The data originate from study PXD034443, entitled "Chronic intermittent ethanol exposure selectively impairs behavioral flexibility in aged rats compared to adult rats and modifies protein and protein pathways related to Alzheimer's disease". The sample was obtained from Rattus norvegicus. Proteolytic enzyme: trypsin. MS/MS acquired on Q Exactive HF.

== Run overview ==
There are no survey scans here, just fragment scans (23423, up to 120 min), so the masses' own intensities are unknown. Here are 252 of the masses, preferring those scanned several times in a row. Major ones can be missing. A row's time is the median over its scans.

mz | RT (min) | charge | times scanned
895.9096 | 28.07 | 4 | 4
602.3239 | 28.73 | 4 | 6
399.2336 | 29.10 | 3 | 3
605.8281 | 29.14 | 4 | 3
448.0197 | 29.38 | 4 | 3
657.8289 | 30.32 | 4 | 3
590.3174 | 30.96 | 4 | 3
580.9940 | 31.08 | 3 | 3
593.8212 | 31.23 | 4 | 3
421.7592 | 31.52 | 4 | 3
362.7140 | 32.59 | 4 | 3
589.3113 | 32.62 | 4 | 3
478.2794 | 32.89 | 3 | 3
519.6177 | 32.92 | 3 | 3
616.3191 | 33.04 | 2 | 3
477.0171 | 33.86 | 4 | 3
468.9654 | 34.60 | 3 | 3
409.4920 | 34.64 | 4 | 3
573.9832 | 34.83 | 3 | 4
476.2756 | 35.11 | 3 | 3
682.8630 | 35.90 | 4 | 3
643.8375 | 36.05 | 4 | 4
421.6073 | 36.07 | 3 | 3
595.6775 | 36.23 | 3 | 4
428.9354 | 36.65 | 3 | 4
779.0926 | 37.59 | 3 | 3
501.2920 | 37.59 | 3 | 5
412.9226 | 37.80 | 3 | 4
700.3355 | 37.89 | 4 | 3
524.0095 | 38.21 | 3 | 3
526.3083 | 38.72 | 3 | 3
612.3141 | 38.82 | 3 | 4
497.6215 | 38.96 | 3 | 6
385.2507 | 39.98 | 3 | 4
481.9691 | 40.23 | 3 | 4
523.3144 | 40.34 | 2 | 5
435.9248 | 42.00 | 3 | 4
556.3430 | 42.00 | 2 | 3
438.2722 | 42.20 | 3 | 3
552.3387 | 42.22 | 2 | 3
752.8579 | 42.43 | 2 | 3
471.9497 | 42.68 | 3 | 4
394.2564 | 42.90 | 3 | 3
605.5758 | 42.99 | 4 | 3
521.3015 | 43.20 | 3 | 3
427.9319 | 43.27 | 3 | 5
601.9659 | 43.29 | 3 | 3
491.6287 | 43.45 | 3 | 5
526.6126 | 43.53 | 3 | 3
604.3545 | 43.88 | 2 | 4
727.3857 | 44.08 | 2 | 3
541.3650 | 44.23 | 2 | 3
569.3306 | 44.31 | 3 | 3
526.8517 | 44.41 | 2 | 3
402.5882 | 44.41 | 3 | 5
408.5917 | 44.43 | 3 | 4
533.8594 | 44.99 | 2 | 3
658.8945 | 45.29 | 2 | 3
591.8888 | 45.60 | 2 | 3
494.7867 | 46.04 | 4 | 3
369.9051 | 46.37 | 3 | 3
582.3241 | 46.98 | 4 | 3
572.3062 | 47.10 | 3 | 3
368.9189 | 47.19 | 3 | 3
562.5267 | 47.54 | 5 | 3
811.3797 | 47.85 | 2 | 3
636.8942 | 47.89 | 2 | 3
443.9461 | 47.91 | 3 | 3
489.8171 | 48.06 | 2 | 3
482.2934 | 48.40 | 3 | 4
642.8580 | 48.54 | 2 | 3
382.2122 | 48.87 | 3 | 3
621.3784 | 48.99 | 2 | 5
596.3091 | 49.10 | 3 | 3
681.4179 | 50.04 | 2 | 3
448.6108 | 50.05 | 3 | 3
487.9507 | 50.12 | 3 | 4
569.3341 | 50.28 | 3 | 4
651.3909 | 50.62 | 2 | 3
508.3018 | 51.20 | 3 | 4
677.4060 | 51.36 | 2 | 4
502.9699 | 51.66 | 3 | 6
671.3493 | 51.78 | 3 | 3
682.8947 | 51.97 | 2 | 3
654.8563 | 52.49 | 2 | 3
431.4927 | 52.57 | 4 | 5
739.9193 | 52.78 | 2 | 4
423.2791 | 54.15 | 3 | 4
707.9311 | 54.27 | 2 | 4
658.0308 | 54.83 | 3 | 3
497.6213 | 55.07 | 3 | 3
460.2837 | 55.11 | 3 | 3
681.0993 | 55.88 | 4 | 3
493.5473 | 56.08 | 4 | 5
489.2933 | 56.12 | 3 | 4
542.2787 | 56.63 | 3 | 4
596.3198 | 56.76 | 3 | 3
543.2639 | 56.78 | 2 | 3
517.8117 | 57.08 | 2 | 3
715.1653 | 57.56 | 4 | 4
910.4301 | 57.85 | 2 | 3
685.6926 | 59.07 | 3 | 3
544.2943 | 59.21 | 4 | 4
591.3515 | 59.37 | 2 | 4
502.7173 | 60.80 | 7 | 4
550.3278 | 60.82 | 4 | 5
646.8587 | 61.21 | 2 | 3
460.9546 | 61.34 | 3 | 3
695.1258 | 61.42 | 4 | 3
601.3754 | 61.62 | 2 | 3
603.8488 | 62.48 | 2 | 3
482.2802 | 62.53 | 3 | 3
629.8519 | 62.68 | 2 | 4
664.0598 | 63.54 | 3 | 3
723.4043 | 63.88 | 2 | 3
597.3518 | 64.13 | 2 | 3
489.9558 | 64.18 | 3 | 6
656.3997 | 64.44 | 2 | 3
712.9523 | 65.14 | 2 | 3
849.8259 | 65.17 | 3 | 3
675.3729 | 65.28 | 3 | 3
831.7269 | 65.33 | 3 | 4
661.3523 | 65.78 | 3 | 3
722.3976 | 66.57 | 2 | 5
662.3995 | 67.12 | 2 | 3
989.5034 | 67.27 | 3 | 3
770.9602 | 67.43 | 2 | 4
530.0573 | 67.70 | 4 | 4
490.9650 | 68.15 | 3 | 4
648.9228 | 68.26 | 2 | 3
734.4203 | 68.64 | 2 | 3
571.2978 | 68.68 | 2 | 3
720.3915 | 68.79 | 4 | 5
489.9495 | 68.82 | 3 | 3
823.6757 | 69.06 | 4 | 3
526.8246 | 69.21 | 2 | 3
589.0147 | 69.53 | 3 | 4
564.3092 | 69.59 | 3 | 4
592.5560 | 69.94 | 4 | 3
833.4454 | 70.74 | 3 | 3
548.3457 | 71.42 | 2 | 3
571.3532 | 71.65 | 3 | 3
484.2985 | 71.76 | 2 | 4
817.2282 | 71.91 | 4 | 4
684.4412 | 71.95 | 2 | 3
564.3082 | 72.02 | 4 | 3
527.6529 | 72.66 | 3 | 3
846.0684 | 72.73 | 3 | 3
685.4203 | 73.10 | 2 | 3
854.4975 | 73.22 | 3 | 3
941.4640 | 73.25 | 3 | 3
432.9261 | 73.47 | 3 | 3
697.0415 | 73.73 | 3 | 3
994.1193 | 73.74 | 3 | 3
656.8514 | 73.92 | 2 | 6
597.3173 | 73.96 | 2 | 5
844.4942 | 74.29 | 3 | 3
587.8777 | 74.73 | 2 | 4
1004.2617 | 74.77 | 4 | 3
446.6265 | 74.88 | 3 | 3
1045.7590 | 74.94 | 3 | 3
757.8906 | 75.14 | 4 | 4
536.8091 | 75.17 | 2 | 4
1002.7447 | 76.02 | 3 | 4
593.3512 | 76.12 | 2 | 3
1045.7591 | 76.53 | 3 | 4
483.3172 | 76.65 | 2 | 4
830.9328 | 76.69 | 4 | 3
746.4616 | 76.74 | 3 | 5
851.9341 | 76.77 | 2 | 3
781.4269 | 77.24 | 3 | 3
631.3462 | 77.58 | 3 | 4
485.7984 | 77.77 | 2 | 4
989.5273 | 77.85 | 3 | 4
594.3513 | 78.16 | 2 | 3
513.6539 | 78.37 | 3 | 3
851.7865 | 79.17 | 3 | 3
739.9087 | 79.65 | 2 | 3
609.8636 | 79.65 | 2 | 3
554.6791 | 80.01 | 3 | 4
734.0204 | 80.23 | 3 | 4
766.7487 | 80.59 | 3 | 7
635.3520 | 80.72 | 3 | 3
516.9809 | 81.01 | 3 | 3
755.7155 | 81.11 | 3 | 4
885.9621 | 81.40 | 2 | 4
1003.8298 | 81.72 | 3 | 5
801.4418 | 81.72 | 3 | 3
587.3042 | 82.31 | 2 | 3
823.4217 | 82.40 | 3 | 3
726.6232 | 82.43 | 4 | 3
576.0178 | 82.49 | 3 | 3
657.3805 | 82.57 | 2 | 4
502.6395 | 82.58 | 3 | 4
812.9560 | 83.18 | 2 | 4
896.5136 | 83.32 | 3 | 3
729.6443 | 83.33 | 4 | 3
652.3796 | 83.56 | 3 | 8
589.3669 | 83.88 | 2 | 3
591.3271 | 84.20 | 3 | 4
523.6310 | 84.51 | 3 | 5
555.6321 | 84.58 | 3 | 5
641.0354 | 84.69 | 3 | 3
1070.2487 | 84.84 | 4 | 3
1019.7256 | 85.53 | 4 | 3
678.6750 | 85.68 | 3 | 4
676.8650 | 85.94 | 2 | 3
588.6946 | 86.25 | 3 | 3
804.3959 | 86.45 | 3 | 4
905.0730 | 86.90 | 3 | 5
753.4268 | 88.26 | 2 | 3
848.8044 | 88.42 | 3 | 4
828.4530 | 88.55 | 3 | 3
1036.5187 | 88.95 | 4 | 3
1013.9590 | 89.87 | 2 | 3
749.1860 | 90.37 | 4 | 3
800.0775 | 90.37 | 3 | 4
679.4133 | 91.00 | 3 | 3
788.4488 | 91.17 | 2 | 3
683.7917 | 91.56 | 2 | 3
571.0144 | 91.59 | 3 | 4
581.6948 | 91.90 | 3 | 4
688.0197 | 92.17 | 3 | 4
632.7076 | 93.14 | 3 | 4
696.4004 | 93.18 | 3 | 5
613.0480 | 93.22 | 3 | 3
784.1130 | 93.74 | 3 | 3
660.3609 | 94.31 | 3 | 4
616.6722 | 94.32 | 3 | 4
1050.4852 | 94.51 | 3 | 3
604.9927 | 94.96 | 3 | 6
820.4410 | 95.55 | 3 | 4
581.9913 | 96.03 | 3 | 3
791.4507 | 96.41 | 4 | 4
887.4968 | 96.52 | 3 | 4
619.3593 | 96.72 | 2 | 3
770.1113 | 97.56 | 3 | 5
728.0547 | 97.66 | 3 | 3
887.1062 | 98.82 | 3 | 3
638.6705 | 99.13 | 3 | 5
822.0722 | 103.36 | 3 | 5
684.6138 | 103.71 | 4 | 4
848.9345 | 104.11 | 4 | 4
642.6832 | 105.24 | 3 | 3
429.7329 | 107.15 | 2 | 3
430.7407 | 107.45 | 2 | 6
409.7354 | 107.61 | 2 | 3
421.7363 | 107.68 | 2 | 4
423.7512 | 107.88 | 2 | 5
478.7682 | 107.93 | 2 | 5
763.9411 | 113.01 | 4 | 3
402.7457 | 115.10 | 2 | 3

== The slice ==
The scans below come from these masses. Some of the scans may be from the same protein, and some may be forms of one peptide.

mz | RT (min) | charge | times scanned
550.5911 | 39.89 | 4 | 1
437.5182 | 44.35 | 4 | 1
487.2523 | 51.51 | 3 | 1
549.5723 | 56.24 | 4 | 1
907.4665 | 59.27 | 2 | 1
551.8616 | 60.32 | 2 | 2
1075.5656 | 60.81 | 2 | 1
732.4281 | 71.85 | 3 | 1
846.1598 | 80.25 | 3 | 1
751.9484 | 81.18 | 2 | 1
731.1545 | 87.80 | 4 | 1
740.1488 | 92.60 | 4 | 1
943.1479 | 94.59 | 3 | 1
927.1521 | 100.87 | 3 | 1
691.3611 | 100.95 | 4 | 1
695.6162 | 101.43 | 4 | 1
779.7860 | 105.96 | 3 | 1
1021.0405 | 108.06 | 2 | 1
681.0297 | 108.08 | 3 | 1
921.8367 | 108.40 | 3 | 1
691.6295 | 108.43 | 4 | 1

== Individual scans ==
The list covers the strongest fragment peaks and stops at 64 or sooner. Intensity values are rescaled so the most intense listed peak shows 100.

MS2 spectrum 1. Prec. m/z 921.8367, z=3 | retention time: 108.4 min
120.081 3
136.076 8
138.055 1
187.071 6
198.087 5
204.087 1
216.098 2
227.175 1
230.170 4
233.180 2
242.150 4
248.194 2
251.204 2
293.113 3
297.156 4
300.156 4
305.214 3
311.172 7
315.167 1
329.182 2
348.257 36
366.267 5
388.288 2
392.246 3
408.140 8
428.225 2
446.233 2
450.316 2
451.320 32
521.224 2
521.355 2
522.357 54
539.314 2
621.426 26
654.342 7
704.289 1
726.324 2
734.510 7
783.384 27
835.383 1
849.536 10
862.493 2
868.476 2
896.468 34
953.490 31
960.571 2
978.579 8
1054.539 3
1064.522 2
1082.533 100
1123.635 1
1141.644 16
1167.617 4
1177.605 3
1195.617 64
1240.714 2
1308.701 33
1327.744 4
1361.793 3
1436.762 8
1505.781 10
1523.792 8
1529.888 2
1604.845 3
Peptide matches:
1) (+304.21)-SFDELGEIIQSVYEDLVAK(+304.21)	confident, 99%
Labelled peaks: 120.081 imm. F, 136.076 imm. Y, 187.071 int(GE), 198.087 int(QS-18), 216.098 int(QS), 227.175 int(II), 242.150 int(IQ), 293.113 int(YE), 297.156 int(QSV-18), 300.156 int(ELG), 305.214 intact tag, 311.172 int(IQS-18), 315.167 int(QSV), 329.182 int(IQS), 392.246 b1, 408.140 int(YED), 451.320 y1, 521.224 int(YEDL), 522.357 y2, 539.314 b2, 621.426 y3, 654.342 b3, 734.510 y4, 783.384 b4, 849.536 y5, 868.476 a5, 896.468 b5, 953.490 b6, 960.571 y6-18, 978.579 y6, 1054.539 a7, 1064.522 b7-18, 1082.533 b7, 1123.635 y7-18, 1141.644 y7, 1167.617 a8, 1177.605 b8-18, 1195.617 b8, 1240.714 y8, 1308.701 b9, 1327.744 y9, 1436.762 b10, 1505.781 b11-18, 1523.792 b11, 1604.845 b12-18

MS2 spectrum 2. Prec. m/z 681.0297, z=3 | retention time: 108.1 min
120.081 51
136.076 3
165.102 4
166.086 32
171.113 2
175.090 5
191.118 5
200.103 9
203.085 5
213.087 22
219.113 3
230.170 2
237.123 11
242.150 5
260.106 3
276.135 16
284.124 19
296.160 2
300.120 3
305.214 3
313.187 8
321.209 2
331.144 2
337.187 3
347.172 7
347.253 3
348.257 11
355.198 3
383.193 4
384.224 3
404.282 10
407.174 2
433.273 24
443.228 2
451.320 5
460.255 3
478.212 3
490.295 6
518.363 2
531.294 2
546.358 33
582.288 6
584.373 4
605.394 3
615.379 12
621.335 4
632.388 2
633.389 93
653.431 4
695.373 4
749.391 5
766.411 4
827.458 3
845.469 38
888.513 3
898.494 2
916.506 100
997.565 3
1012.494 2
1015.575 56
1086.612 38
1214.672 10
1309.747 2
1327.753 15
Peptide matches:
1) (+304.21)-QLSPDAVAQLAFQMAF	confident, 99%
Labelled peaks: 120.081 imm. F, 166.086 y1, 171.113 int(AV), 175.090 int(MA-28), 200.103 int(AQ), 203.085 int(MA), 213.087 int(PD), 219.113 y2-18, 237.123 y2, 242.150 int(QL), 260.106 int(QM), 276.135 int(FQ), 284.124 int(PDA), 300.120 int(SPD), 305.214 intact tag, 313.187 int(AQL), 331.144 int(QMA), 347.172 int(AFQ), 383.193 int(PDAV), 384.224 int(AQLA), 407.174 int(FQM), 433.273 b1, 460.255 int(QLAF), 478.212 y4-18, 518.363 a2, 546.358 b2, 582.288 int(PDAVAQ), 605.394 a3, 615.379 b3-18, 633.389 b3, 827.458 b5-18, 845.469 b5, 888.513 a6, 898.494 b6-18, 916.506 b6, 997.565 b7-18, 1015.575 b7, 1086.612 b8, 1214.672 b9, 1309.747 b10-18, 1327.753 b10

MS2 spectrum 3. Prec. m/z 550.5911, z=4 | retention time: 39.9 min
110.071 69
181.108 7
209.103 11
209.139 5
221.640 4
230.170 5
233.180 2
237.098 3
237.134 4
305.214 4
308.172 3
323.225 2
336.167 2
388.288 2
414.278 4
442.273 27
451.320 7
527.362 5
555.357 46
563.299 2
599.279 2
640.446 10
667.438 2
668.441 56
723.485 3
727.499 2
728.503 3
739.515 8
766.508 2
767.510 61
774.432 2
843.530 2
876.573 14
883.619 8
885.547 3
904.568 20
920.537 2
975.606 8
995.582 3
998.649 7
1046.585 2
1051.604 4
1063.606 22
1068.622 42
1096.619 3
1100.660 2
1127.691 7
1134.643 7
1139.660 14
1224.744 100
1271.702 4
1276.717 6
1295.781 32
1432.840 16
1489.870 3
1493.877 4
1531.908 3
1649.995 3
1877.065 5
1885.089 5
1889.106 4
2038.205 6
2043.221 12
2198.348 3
Peptide matches:
1) (+304.21)-HLLVHAPEDK(+304.21)K(+304.21)	confident, 99%
Labelled peaks: 110.071 imm. H, 181.108 int(HA-28), 209.103 int(HA), 209.139 int(VH-28), 221.640 b1^2, 237.134 int(VH), 305.214 intact tag, 308.172 int(VHA), 414.278 a1, 442.273 b1, 451.320 y1, 527.362 a2, 555.357 b2, 640.446 a3, 668.441 b3, 739.515 a4, 767.510 b4, 774.432 int(PEDK(+304.21)), 876.573 a5, 883.619 y2, 904.568 b5, 975.606 b6, 998.649 y3, 1127.691 y4, 1224.744 y5, 1295.781 y6, 1432.840 y7, 1531.908 y8

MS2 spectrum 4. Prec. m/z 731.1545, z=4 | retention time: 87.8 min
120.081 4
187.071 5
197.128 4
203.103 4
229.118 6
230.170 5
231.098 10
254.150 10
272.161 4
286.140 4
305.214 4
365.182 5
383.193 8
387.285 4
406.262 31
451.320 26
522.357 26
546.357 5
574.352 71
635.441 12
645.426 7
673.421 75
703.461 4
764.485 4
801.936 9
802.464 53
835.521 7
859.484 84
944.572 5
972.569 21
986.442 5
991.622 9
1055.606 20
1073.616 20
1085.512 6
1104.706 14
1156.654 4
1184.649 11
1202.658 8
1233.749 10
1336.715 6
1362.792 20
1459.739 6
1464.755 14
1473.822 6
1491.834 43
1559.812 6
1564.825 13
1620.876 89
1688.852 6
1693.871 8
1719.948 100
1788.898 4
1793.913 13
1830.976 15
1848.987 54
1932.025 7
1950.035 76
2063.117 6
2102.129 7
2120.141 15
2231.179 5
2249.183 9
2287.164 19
Peptide matches:
1) (+304.21)-TPAVEGLTEVEEEELRAELAK(+304.21)	confident, 99%
Labelled peaks: 187.071 int(EG), 203.103 int(TE-28), 229.118 int(VE), 231.098 int(TE), 254.150 int(GLT-18), 272.161 int(GLT), 286.140 int(VEG), 305.214 intact tag, 406.262 b1, 451.320 y1, 522.357 y2, 546.357 a3, 574.352 b3, 635.441 y3, 645.426 a4, 673.421 b4, 764.485 y4, 801.936 y11-18^2, 802.464 b5, 835.521 y5, 859.484 b6, 944.572 a7, 972.569 b7, 991.622 y6, 1055.606 b8-18, 1073.616 b8, 1104.706 y7, 1184.649 b9-18, 1202.658 b9, 1233.749 y8, 1362.792 y9, 1473.822 y10-18, 1491.834 y10, 1559.812 b12, 1620.876 y11, 1688.852 b13, 1719.948 y12, 1830.976 y13-18, 1848.987 y13, 1932.025 y14-18, 1950.035 y14, 2063.117 y15, 2102.129 y16-18, 2120.141 y16, 2231.179 y17-18, 2249.183 y17, 2287.164 b18

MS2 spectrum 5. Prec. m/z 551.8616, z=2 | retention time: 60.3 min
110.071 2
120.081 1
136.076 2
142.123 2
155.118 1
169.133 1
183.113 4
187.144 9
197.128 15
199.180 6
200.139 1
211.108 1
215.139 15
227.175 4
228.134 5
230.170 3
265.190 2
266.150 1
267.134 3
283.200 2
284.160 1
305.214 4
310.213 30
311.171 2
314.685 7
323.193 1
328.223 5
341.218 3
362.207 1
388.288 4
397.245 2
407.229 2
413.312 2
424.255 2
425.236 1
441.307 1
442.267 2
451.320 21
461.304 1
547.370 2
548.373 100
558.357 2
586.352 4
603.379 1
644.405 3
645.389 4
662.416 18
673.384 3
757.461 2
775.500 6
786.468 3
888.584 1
Peptide matches:
1) LTLLNPK(+304.21)	fairly confident, 95%
Labelled peaks: 187.144 a2, 197.128 b2-18, 199.180 int(LL-28), 200.139 int(LN-28), 215.139 b2, 227.175 int(LL), 228.134 int(LN), 305.214 intact tag, 310.213 b3-18, 328.223 b3, 341.218 int(LLN), 413.312 a4, 441.307 b4, 442.267 int(TLLN), 451.320 y1, 548.373 y2, 644.405 y3-18, 645.389 y3-17, 662.416 y3, 775.500 y4, 888.584 y5

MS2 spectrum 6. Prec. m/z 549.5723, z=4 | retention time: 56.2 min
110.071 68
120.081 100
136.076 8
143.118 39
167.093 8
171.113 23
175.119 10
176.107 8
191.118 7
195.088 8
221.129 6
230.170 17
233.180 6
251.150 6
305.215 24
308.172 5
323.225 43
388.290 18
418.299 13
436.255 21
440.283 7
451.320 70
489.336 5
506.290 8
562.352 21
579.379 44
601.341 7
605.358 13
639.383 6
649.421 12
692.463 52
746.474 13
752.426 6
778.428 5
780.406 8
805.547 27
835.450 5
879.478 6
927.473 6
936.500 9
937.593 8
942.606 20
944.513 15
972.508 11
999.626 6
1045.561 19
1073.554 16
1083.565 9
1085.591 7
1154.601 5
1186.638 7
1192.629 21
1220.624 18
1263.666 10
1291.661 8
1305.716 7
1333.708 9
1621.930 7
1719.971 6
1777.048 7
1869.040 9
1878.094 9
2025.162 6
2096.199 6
Peptide matches:
1) (+304.21)-VAFTGSTEVGHLIQK(+304.21)	fairly confident, 90%
Labelled peaks: 110.071 imm. H, 120.081 imm. F, 167.093 int(GH-28), 195.088 int(GH), 251.150 int(HL), 305.215 intact tag, 308.172 int(GHL), 451.320 y1, 562.352 y2-17, 579.379 y2, 692.463 y3, 805.547 y4, 942.606 y5, 999.626 y6

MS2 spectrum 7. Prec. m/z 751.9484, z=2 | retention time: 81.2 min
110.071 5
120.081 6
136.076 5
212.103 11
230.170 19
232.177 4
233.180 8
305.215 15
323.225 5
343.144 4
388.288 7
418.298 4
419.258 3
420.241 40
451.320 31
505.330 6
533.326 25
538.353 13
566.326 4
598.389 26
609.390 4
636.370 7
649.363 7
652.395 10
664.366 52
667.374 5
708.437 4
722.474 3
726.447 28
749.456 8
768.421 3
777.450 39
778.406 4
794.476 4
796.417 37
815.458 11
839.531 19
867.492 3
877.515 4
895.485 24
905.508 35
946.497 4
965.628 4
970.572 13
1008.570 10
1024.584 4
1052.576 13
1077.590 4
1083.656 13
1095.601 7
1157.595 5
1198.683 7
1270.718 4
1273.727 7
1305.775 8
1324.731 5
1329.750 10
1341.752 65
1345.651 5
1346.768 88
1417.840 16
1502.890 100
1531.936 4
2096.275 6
Peptide matches:
1) (+304.21)-DIMIQFK(+304.21)	confident, 99%
Labelled peaks: 120.081 imm. F, 305.215 intact tag, 420.241 b1, 451.320 y1, 505.330 a2, 533.326 b2, 598.389 y2, 636.370 a3, 664.366 b3, 708.437 y3-18, 726.447 y3, 749.456 a4, 777.450 b4, 839.531 y4, 877.515 a5, 905.508 b5, 970.572 y5, 1024.584 a6, 1052.576 b6, 1083.656 y6, 1502.890 precursor

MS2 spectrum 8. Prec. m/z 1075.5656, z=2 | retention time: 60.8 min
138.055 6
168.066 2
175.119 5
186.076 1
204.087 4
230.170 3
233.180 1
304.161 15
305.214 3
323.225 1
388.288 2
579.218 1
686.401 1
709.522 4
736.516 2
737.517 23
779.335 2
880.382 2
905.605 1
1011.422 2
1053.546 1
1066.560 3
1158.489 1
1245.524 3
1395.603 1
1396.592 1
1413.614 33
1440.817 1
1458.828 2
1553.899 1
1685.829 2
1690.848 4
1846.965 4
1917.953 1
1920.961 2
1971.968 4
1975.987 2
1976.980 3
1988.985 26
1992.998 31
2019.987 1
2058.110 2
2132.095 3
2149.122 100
Peptide matches:
1) (+304.21)-K(+304.21)PASFMTSIC(+57.02)DER	confident, 99%
Labelled peaks: 175.119 y1, 304.161 y2, 305.214 intact tag, 579.218 y4, 686.401 b7^2, 709.522 a1, 737.517 b1, 779.335 y6, 880.382 y7, 905.605 b3, 1011.422 y8, 1066.560 precursor-18^2, 1158.489 y9, 1245.524 y10, 1395.603 y12-18, 1396.592 y12-17, 1413.614 y12, 1440.817 b8-18, 1458.828 b8, 1553.899 b9-18, 1846.965 b11

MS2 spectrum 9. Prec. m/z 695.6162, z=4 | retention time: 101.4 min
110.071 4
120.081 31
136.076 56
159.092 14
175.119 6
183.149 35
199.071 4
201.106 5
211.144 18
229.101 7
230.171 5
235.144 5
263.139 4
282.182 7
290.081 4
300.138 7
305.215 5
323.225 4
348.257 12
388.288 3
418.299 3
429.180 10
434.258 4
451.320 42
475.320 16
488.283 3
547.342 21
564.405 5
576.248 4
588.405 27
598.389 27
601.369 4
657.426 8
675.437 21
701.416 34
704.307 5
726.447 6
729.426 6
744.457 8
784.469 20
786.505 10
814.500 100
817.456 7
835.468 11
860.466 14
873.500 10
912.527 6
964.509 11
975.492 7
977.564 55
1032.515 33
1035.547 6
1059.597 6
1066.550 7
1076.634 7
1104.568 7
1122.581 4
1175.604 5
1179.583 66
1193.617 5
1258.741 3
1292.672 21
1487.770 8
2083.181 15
Peptide matches:
1) (+304.21)-GILSC(+57.02)EASAVPMAEFQWFK(+304.21)	confident, 99%
Labelled peaks: 120.081 imm. F, 159.092 imm. W, 300.138 int(PMA), 305.215 intact tag, 429.180 int(PMAE), 451.320 y1, 475.320 b2, 576.248 int(PMAEF), 588.405 b3, 598.389 y2, 657.426 b4-18, 675.437 b4, 704.307 int(PMAEFQ), 784.469 y3, 817.456 b5-18, 835.468 b5, 912.527 y4, 964.509 b6, 1035.547 b7, 1059.597 y5, 1104.568 b8-18, 1122.581 b8, 1175.604 b9-18, 1193.617 b9, 1487.770 y9

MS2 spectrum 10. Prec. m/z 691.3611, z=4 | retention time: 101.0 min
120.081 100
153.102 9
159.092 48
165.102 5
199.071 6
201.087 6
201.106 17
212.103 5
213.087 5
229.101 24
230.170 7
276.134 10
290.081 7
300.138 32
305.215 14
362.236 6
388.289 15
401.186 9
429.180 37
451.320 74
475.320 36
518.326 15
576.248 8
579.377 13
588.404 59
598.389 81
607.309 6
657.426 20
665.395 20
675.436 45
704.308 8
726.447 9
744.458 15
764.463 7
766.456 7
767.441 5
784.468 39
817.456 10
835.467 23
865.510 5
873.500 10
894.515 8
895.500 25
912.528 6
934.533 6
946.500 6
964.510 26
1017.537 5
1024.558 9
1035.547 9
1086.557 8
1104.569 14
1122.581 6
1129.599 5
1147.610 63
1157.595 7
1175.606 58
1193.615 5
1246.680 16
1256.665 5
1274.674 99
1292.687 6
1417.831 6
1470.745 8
Peptide matches: not identified

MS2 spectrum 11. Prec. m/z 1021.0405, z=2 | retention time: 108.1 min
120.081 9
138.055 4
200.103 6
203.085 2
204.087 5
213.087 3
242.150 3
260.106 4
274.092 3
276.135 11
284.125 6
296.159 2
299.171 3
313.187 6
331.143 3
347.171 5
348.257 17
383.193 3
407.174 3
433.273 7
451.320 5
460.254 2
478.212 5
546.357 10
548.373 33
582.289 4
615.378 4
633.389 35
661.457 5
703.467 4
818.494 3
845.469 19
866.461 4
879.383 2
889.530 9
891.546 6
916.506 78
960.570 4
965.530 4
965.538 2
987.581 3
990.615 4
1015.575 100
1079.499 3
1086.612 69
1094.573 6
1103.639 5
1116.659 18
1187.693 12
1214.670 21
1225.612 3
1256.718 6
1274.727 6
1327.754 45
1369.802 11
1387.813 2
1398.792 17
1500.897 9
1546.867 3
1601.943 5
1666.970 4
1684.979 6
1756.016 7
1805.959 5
Same neutral mass as scan 2, at another charge and at about the same time. The peaks in common include scan 2's b2, b3, b5, b6, b7, b8, b9 and b10.
Peptide matches:
1) (+304.21)-QLSPDAVAQLAFQMAF	confident, 99%
Labelled peaks: 120.081 imm. F, 200.103 int(AQ), 203.085 int(MA), 213.087 int(PD), 242.150 int(QL), 260.106 int(QM), 276.135 int(FQ), 284.125 int(PDA), 299.171 int(VAQ), 313.187 int(AQL), 331.143 int(QMA), 347.171 int(AFQ), 383.193 int(PDAV), 407.174 int(FQM), 433.273 b1, 460.254 int(QLAF), 478.212 y4-18, 546.357 b2, 582.289 int(PDAVAQ), 615.378 b3-18, 633.389 b3, 845.469 b5, 916.506 b6, 987.581 a7, 1015.575 b7, 1086.612 b8, 1214.670 b9, 1327.754 b10, 1398.792 b11

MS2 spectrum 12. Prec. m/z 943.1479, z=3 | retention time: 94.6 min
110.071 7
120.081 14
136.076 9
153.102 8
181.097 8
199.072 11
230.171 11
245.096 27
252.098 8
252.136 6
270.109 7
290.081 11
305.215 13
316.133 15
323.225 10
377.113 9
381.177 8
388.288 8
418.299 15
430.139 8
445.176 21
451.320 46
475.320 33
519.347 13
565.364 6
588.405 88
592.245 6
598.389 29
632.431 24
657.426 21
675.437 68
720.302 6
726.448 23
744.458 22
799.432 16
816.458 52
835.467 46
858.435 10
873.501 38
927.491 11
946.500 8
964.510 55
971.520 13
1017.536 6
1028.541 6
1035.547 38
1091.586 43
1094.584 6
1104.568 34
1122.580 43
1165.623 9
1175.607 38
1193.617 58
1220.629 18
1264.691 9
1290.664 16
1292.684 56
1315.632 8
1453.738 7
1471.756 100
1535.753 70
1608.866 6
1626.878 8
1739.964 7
Compared with scan 9, this peptide measures about 47.99 Da heavier. Shared peaks include scan 9's b4, b5, b6, b7, b8, b9, y1 and y2. Shifted by that mass: that scan's y9 to 1535.753.
Peptide matches:
1) (+304.21)-GILSC(+57.02)EASAVPM(+15.99)AEFQW(+31.99)FK(+304.21)	leaning, 75%
2) (+304.21)-GILSC(+57.02)EASAVP(+15.99)MAEFQW(+31.99)FK(+304.21)	doubtful, 10%
Positional isomers that this scan does not fully resolve.
Labelled peaks (top candidate): 120.081 imm. F, 245.096 int(PM(+15.99)), 290.081 int(C(+57.02)E), 305.215 intact tag, 316.133 int(PM(+15.99)A), 377.113 int(SC(+57.02)E), 445.176 int(PM(+15.99)AE), 451.320 y1, 475.320 b2, 588.405 b3, 592.245 int(PM(+15.99)AEF), 598.389 y2, 657.426 b4-18, 675.437 b4, 720.302 int(PM(+15.99)AEFQ), 799.432 y3-17, 816.458 y3, 835.467 b5, 927.491 y4-17, 946.500 b6-18, 964.510 b6, 1017.536 b7-18, 1035.547 b7, 1091.586 y5, 1094.584 a8, 1104.568 b8-18, 1122.580 b8, 1165.623 a9, 1175.607 b9-18, 1193.617 b9, 1220.629 y6, 1264.691 a10, 1292.684 b10, 1471.756 y9-64, 1535.753 y9

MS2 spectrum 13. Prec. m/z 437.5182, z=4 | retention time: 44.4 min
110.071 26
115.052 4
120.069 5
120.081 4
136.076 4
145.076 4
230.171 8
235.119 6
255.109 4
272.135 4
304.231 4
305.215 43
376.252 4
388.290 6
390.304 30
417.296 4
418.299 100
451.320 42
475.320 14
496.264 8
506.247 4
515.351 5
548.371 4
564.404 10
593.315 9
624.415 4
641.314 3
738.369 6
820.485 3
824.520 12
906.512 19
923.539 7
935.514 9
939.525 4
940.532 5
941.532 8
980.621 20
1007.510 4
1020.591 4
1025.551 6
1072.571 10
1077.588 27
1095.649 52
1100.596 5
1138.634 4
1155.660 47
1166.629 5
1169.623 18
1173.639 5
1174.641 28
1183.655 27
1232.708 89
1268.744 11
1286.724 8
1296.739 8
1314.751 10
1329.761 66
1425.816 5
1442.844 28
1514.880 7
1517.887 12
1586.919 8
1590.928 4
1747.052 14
Peptide matches:
1) (+304.21)-LPHDRPYLK(+304.21)	confident, 99%
Labelled peaks: 110.071 imm. H, 136.076 imm. Y, 235.119 int(PH), 272.135 int(DR), 305.215 intact tag, 390.304 a1, 418.299 b1, 451.320 y1, 506.247 int(PHDR), 515.351 b2, 564.404 y2, 624.415 a3, 824.520 y4, 906.512 b5-17, 923.539 b5, 980.621 y5, 1020.591 b6, 1095.649 y6, 1155.660 a7, 1166.629 b7-17, 1183.655 b7, 1232.708 y7, 1268.744 a8, 1296.739 b8, 1329.761 y8, 1747.052 precursor

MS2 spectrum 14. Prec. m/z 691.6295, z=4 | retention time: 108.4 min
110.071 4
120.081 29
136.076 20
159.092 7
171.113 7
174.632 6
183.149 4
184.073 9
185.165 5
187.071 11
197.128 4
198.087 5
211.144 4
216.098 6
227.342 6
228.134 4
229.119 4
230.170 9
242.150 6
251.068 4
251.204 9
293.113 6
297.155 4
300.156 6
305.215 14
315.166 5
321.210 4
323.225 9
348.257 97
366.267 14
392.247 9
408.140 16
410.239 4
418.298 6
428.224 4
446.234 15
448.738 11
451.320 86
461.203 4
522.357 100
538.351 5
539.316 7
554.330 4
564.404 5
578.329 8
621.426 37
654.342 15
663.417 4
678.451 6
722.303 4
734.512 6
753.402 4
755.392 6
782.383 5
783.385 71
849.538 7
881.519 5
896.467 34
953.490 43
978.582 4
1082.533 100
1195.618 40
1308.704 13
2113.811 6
The same neutral mass as scan 1, in a different charge state and at about the same time. The peaks in common include scan 1's b8, b9, y1, y2, y3, y4, y5 and y6.
Peptide matches:
1) (+304.21)-SFDELGEIIQSVYEDLVAK(+304.21)	confident, 99%
Labelled peaks: 120.081 imm. F, 136.076 imm. Y, 171.113 int(LG), 187.071 int(GE), 198.087 int(QS-18), 216.098 int(QS), 229.119 int(DL), 242.150 int(IQ), 293.113 int(YE), 297.155 int(QSV-18), 300.156 int(ELG), 305.215 intact tag, 315.166 int(QSV), 392.247 b1, 408.140 int(YED), 451.320 y1, 522.357 y2, 539.316 b2, 621.426 y3, 654.342 b3, 734.512 y4, 755.392 a4, 783.385 b4, 849.538 y5, 896.467 b5, 953.490 b6, 978.582 y6, 1082.533 b7, 1195.618 b8, 1308.704 b9

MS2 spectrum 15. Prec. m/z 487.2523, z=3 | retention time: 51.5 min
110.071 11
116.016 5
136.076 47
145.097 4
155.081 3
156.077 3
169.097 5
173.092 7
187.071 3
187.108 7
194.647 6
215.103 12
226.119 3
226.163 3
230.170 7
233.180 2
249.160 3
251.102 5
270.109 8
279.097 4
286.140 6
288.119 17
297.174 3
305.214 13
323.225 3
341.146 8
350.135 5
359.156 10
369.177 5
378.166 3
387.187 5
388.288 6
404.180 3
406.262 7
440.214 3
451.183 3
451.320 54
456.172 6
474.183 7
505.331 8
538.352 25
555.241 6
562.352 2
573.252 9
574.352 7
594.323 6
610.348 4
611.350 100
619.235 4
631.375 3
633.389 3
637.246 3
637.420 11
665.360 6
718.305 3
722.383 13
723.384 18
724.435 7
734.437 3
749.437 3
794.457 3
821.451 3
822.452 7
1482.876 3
Peptide matches:
1) VDATADYIC(+57.02)K(+304.21)	confident, 99%
Labelled peaks: 136.076 imm. Y, 145.097 int(AT-28), 155.081 int(AT-18), 173.092 int(AT), 187.071 int(DA), 187.108 a2, 215.103 b2, 226.163 y1^2, 251.102 int(DY-28), 270.109 int(DAT-18), 279.097 int(DY), 286.140 b3, 288.119 int(DAT), 305.214 intact tag, 350.135 int(ADY), 359.156 int(DATA), 369.177 b4-18, 387.187 b4, 440.214 b5-18, 451.183 int(TADY), 451.320 y1, 555.241 b6-18, 573.252 b6, 594.323 y2-17, 611.350 y2, 718.305 b7-18, 724.435 y3

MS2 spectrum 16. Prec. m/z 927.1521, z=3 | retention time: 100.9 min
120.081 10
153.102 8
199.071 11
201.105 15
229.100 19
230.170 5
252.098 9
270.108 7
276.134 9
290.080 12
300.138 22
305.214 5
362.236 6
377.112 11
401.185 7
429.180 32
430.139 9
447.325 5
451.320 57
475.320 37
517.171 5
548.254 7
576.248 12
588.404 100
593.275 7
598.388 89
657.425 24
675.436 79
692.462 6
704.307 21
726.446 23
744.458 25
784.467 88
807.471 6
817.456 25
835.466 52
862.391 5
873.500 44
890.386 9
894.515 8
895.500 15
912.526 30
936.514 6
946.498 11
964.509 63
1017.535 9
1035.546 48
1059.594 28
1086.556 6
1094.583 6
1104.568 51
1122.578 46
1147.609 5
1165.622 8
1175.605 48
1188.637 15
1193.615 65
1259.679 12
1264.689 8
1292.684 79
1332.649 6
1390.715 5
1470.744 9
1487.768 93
The same neutral mass as scan 9, at another charge. Recurring here: scan 9's b8, b9, y1, y2, y3, y4, y5 and y9.
Peptide matches:
1) (+304.21)-GILSC(+57.02)EASAVPMAEFQWFK(+304.21)	confident, 99%
Labelled peaks: 120.081 imm. F, 201.105 int(PM-28), 229.100 int(PM), 276.134 int(FQ), 290.080 int(C(+57.02)E), 300.138 int(PMA), 305.214 intact tag, 362.236 b1, 377.112 int(SC(+57.02)E), 429.180 int(PMAE), 447.325 a2, 451.320 y1, 475.320 b2, 576.248 int(PMAEF), 588.404 b3, 598.388 y2, 657.425 b4-18, 675.436 b4, 704.307 int(PMAEFQ), 784.467 y3, 807.471 a5, 817.456 b5-18, 835.466 b5, 894.515 y4-18, 895.500 y4-17, 912.526 y4, 936.514 a6, 946.498 b6-18, 964.509 b6, 1017.535 b7-18, 1035.546 b7, 1059.594 y5, 1094.583 a8, 1104.568 b8-18, 1122.578 b8, 1165.622 a9, 1175.605 b9-18, 1188.637 y6, 1193.615 b9, 1259.679 y7, 1264.689 a10, 1292.684 b10, 1390.715 y8, 1470.744 y9-17, 1487.768 y9

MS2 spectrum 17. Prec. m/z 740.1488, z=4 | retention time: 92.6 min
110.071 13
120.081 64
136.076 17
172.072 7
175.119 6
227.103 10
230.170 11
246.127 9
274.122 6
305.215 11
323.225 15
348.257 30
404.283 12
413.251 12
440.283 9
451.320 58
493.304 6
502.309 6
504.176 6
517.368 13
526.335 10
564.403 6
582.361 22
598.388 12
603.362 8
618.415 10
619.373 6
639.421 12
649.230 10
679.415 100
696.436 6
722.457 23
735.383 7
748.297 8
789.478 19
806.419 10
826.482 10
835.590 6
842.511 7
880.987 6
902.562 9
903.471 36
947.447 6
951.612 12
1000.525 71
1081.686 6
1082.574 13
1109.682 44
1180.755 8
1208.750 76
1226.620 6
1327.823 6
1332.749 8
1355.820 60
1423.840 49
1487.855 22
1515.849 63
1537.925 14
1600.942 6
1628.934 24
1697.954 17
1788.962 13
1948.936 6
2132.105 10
Peptide matches:
1) (+304.21)-K(+304.21)VDSAVFC(+57.02)LC(+57.02)LDDFPMK(+304.21)	fairly confident, 95%
Labelled peaks: 120.081 imm. F, 246.127 int(C(+57.02)L-28), 274.122 int(C(+57.02)L), 305.215 intact tag, 451.320 y1, 504.176 int(C(+57.02)LDD), 582.361 y2, 679.415 y3, 826.482 y4, 951.612 b3, 1000.525 b12-17^2, 1081.686 a5, 1109.682 b5, 1180.755 a6, 1208.750 b6, 1327.823 a7, 1355.820 b7, 1487.855 a8, 1515.849 b8, 1600.942 a9, 1628.934 b9, 1788.962 b10, 2132.105 b13

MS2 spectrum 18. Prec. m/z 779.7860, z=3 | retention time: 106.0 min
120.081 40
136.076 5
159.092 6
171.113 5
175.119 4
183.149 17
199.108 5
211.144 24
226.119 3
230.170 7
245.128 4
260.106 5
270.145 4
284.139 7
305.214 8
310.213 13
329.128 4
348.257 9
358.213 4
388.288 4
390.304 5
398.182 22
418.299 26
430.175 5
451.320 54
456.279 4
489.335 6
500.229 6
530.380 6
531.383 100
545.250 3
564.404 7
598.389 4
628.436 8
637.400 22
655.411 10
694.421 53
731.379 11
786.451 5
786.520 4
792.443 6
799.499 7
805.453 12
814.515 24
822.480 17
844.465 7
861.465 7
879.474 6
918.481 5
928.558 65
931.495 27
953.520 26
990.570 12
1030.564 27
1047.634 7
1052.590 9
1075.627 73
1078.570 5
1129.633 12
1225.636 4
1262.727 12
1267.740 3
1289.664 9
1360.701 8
Peptide matches:
1) (+304.21)-IIPWNFPLVMQGWK(+304.21)	confident, 99%
Labelled peaks: 120.081 imm. F, 159.092 imm. W, 183.149 int(IP-28), 211.144 int(IP), 245.128 int(FP), 260.106 int(MQ), 284.139 int(PW), 305.214 intact tag, 310.213 int(PLV), 358.213 int(FPL), 390.304 a1, 398.182 int(PWN), 418.299 b1, 451.320 y1, 531.383 b2, 545.250 int(PWNF), 628.436 b3, 637.400 y2, 694.421 y3, 786.520 a4, 805.453 y4-17, 814.515 b4, 822.480 y4, 928.558 b5, 953.520 y5, 1047.634 a6, 1052.590 y6, 1075.627 b6, 1262.727 y8

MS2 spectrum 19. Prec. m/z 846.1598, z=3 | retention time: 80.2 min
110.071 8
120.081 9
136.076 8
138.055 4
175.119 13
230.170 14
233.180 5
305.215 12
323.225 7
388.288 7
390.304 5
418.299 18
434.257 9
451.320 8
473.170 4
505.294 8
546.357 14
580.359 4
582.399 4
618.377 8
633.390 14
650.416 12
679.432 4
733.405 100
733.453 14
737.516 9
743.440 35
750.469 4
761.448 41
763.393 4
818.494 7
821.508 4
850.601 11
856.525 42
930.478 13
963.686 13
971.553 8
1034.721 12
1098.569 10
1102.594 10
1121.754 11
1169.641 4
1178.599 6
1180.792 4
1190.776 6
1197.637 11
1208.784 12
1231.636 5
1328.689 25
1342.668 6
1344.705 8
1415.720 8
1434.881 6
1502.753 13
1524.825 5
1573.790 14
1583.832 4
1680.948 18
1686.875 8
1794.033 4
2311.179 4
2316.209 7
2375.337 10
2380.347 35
Peptide matches:
1) (+304.21)-K(+304.21)IIASSPEMDLPTVSALR	confident, 99%
Labelled peaks: 175.119 y1, 305.215 intact tag, 473.170 int(PEMD), 737.516 b1, 743.440 y7, 850.601 b2, 856.525 y8, 963.686 b3, 971.553 y9, 1034.721 b4, 1102.594 y10, 1121.754 b5, 1180.792 a6, 1190.776 b6-18, 1208.784 b6, 1231.636 y11, 1328.689 y12, 1415.720 y13, 1434.881 b8, 1502.753 y14, 1573.790 y15, 1680.948 b10, 1686.875 y16, 1794.033 b11

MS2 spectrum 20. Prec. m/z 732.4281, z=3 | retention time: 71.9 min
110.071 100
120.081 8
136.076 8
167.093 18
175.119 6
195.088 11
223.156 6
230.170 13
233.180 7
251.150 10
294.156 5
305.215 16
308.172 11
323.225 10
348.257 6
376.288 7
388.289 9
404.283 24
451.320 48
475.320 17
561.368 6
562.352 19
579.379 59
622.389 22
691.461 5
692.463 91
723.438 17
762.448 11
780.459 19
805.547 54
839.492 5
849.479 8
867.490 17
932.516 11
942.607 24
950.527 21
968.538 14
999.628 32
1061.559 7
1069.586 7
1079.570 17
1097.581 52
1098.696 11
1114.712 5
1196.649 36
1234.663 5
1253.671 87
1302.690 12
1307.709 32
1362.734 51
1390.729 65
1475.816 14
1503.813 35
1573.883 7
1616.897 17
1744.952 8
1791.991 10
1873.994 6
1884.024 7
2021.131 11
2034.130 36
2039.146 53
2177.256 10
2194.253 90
The same neutral mass as scan 6, at another charge, but 16 min later. Recurring here: scan 6's y1, y2, y3, y4, y5 and y6.
Peptide matches:
1) (+304.21)-VAFTGSTEVGHLIQK(+304.21)	confident, 99%
Labelled peaks: 110.071 imm. H, 120.081 imm. F, 167.093 int(GH-28), 195.088 int(GH), 223.156 int(HL-28), 251.150 int(HL), 294.156 int(VGH), 305.215 intact tag, 308.172 int(GHL), 376.288 a1, 404.283 b1, 451.320 y1, 475.320 b2, 561.368 y2-18, 562.352 y2-17, 579.379 y2, 622.389 b3, 692.463 y3, 723.438 b4, 762.448 b5-18, 780.459 b5, 805.547 y4, 839.492 a6, 849.479 b6-18, 867.490 b6, 942.607 y5, 950.527 b7-18, 968.538 b7, 999.628 y6, 1069.586 a8, 1079.570 b8-18, 1097.581 b8, 1098.696 y7, 1196.649 b9, 1253.671 b10, 1362.734 a11, 1390.729 b11, 1475.816 a12, 1503.813 b12, 1573.883 y12, 1616.897 b13, 1744.952 b14, 1791.991 y14

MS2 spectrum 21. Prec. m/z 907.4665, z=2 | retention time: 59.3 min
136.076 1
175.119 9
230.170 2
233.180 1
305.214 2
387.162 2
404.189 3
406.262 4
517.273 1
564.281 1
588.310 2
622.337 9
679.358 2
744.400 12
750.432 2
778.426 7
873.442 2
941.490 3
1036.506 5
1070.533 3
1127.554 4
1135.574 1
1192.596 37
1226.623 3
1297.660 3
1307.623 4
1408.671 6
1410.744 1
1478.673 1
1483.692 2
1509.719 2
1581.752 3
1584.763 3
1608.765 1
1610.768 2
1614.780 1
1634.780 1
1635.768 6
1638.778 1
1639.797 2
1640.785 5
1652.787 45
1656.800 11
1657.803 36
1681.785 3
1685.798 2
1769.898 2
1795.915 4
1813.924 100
Peptide matches:
1) (+304.21)-TTDGVYEGVAIGGDR	confident, 99%
Labelled peaks: 136.076 imm. Y, 175.119 y1, 305.214 intact tag, 387.162 y4-17, 404.189 y4, 406.262 b1, 517.273 y5, 588.310 y6, 622.337 b3, 679.358 b4, 744.400 y8, 750.432 a5, 778.426 b5, 873.442 y9, 941.490 b6, 1036.506 y10, 1070.533 b7, 1127.554 b8, 1135.574 y11, 1192.596 y12, 1226.623 b9, 1297.660 b10, 1307.623 y13, 1408.671 y14, 1410.744 b11, 1813.924 precursor

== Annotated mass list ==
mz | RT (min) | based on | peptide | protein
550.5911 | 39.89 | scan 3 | (+304.21)-HLLVHAPEDK(+304.21)K(+304.21) | Acly
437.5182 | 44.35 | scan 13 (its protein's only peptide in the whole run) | (+304.21)-LPHDRPYLK(+304.21) | Ufsp2 (rests on one peptide)
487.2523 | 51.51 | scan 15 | VDATADYIC(+57.02)K(+304.21) | Acly
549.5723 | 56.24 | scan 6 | (+304.21)-VAFTGSTEVGHLIQK(+304.21) | Aldh1b1
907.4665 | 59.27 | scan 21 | (+304.21)-TTDGVYEGVAIGGDR | Acly
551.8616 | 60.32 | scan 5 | LTLLNPK(+304.21) | Acly (or a close relative)
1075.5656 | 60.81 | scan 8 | (+304.21)-K(+304.21)PASFMTSIC(+57.02)DER | Acly
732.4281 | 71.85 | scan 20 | (+304.21)-VAFTGSTEVGHLIQK(+304.21) | Aldh1b1
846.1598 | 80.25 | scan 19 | (+304.21)-K(+304.21)IIASSPEMDLPTVSALR | Pycr2
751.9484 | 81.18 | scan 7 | (+304.21)-DIMIQFK(+304.21) | Cul4b
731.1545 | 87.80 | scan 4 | (+304.21)-TPAVEGLTEVEEEELRAELAK(+304.21) | Tpd52l2
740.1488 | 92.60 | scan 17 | (+304.21)-K(+304.21)VDSAVFC(+57.02)LC(+57.02)LDDFPMK(+304.21) | Cpt2
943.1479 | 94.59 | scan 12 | (+304.21)-GILSC(+57.02)EASAVPM(+15.99)AEFQW(+31.99)FK(+304.21) (site uncertain) | Opcml
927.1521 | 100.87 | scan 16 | (+304.21)-GILSC(+57.02)EASAVPMAEFQWFK(+304.21) | Opcml
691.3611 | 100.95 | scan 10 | unknown | -
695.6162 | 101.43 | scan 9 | (+304.21)-GILSC(+57.02)EASAVPMAEFQWFK(+304.21) | Opcml
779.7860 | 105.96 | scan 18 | (+304.21)-IIPWNFPLVMQGWK(+304.21) | Aldh1b1
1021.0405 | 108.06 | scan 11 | (+304.21)-QLSPDAVAQLAFQMAF | Cpt2
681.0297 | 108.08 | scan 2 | (+304.21)-QLSPDAVAQLAFQMAF | Cpt2
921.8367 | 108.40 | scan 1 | (+304.21)-SFDELGEIIQSVYEDLVAK(+304.21) | Acly
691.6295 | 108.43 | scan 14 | (+304.21)-SFDELGEIIQSVYEDLVAK(+304.21) | Acly

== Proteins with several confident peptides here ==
- Scans 1, 3, 5, 8, 14, 15 and 21: 6 peptides of ATP-citrate synthase (Acly, P16638). These scans cover residues 168-178, 221-230, 266-272, 676-690, 788-806 and 835-847 of its 1100 residues. 1 of the peptides could also come from a close relative.
- Scans 2, 11 and 17: 2 peptides of Carnitine O-palmitoyltransferase 2, mitochondrial (Cpt2, P18886). These scans cover residues 317-333 and 460-475 of its 658 residues.
- Scans 6, 18 and 20: 2 peptides of Aldehyde dehydrogenase X, mitochondrial (Aldh1b1, Q66HF8). These scans cover residues 184-197 and 260-274 of its 519 residues.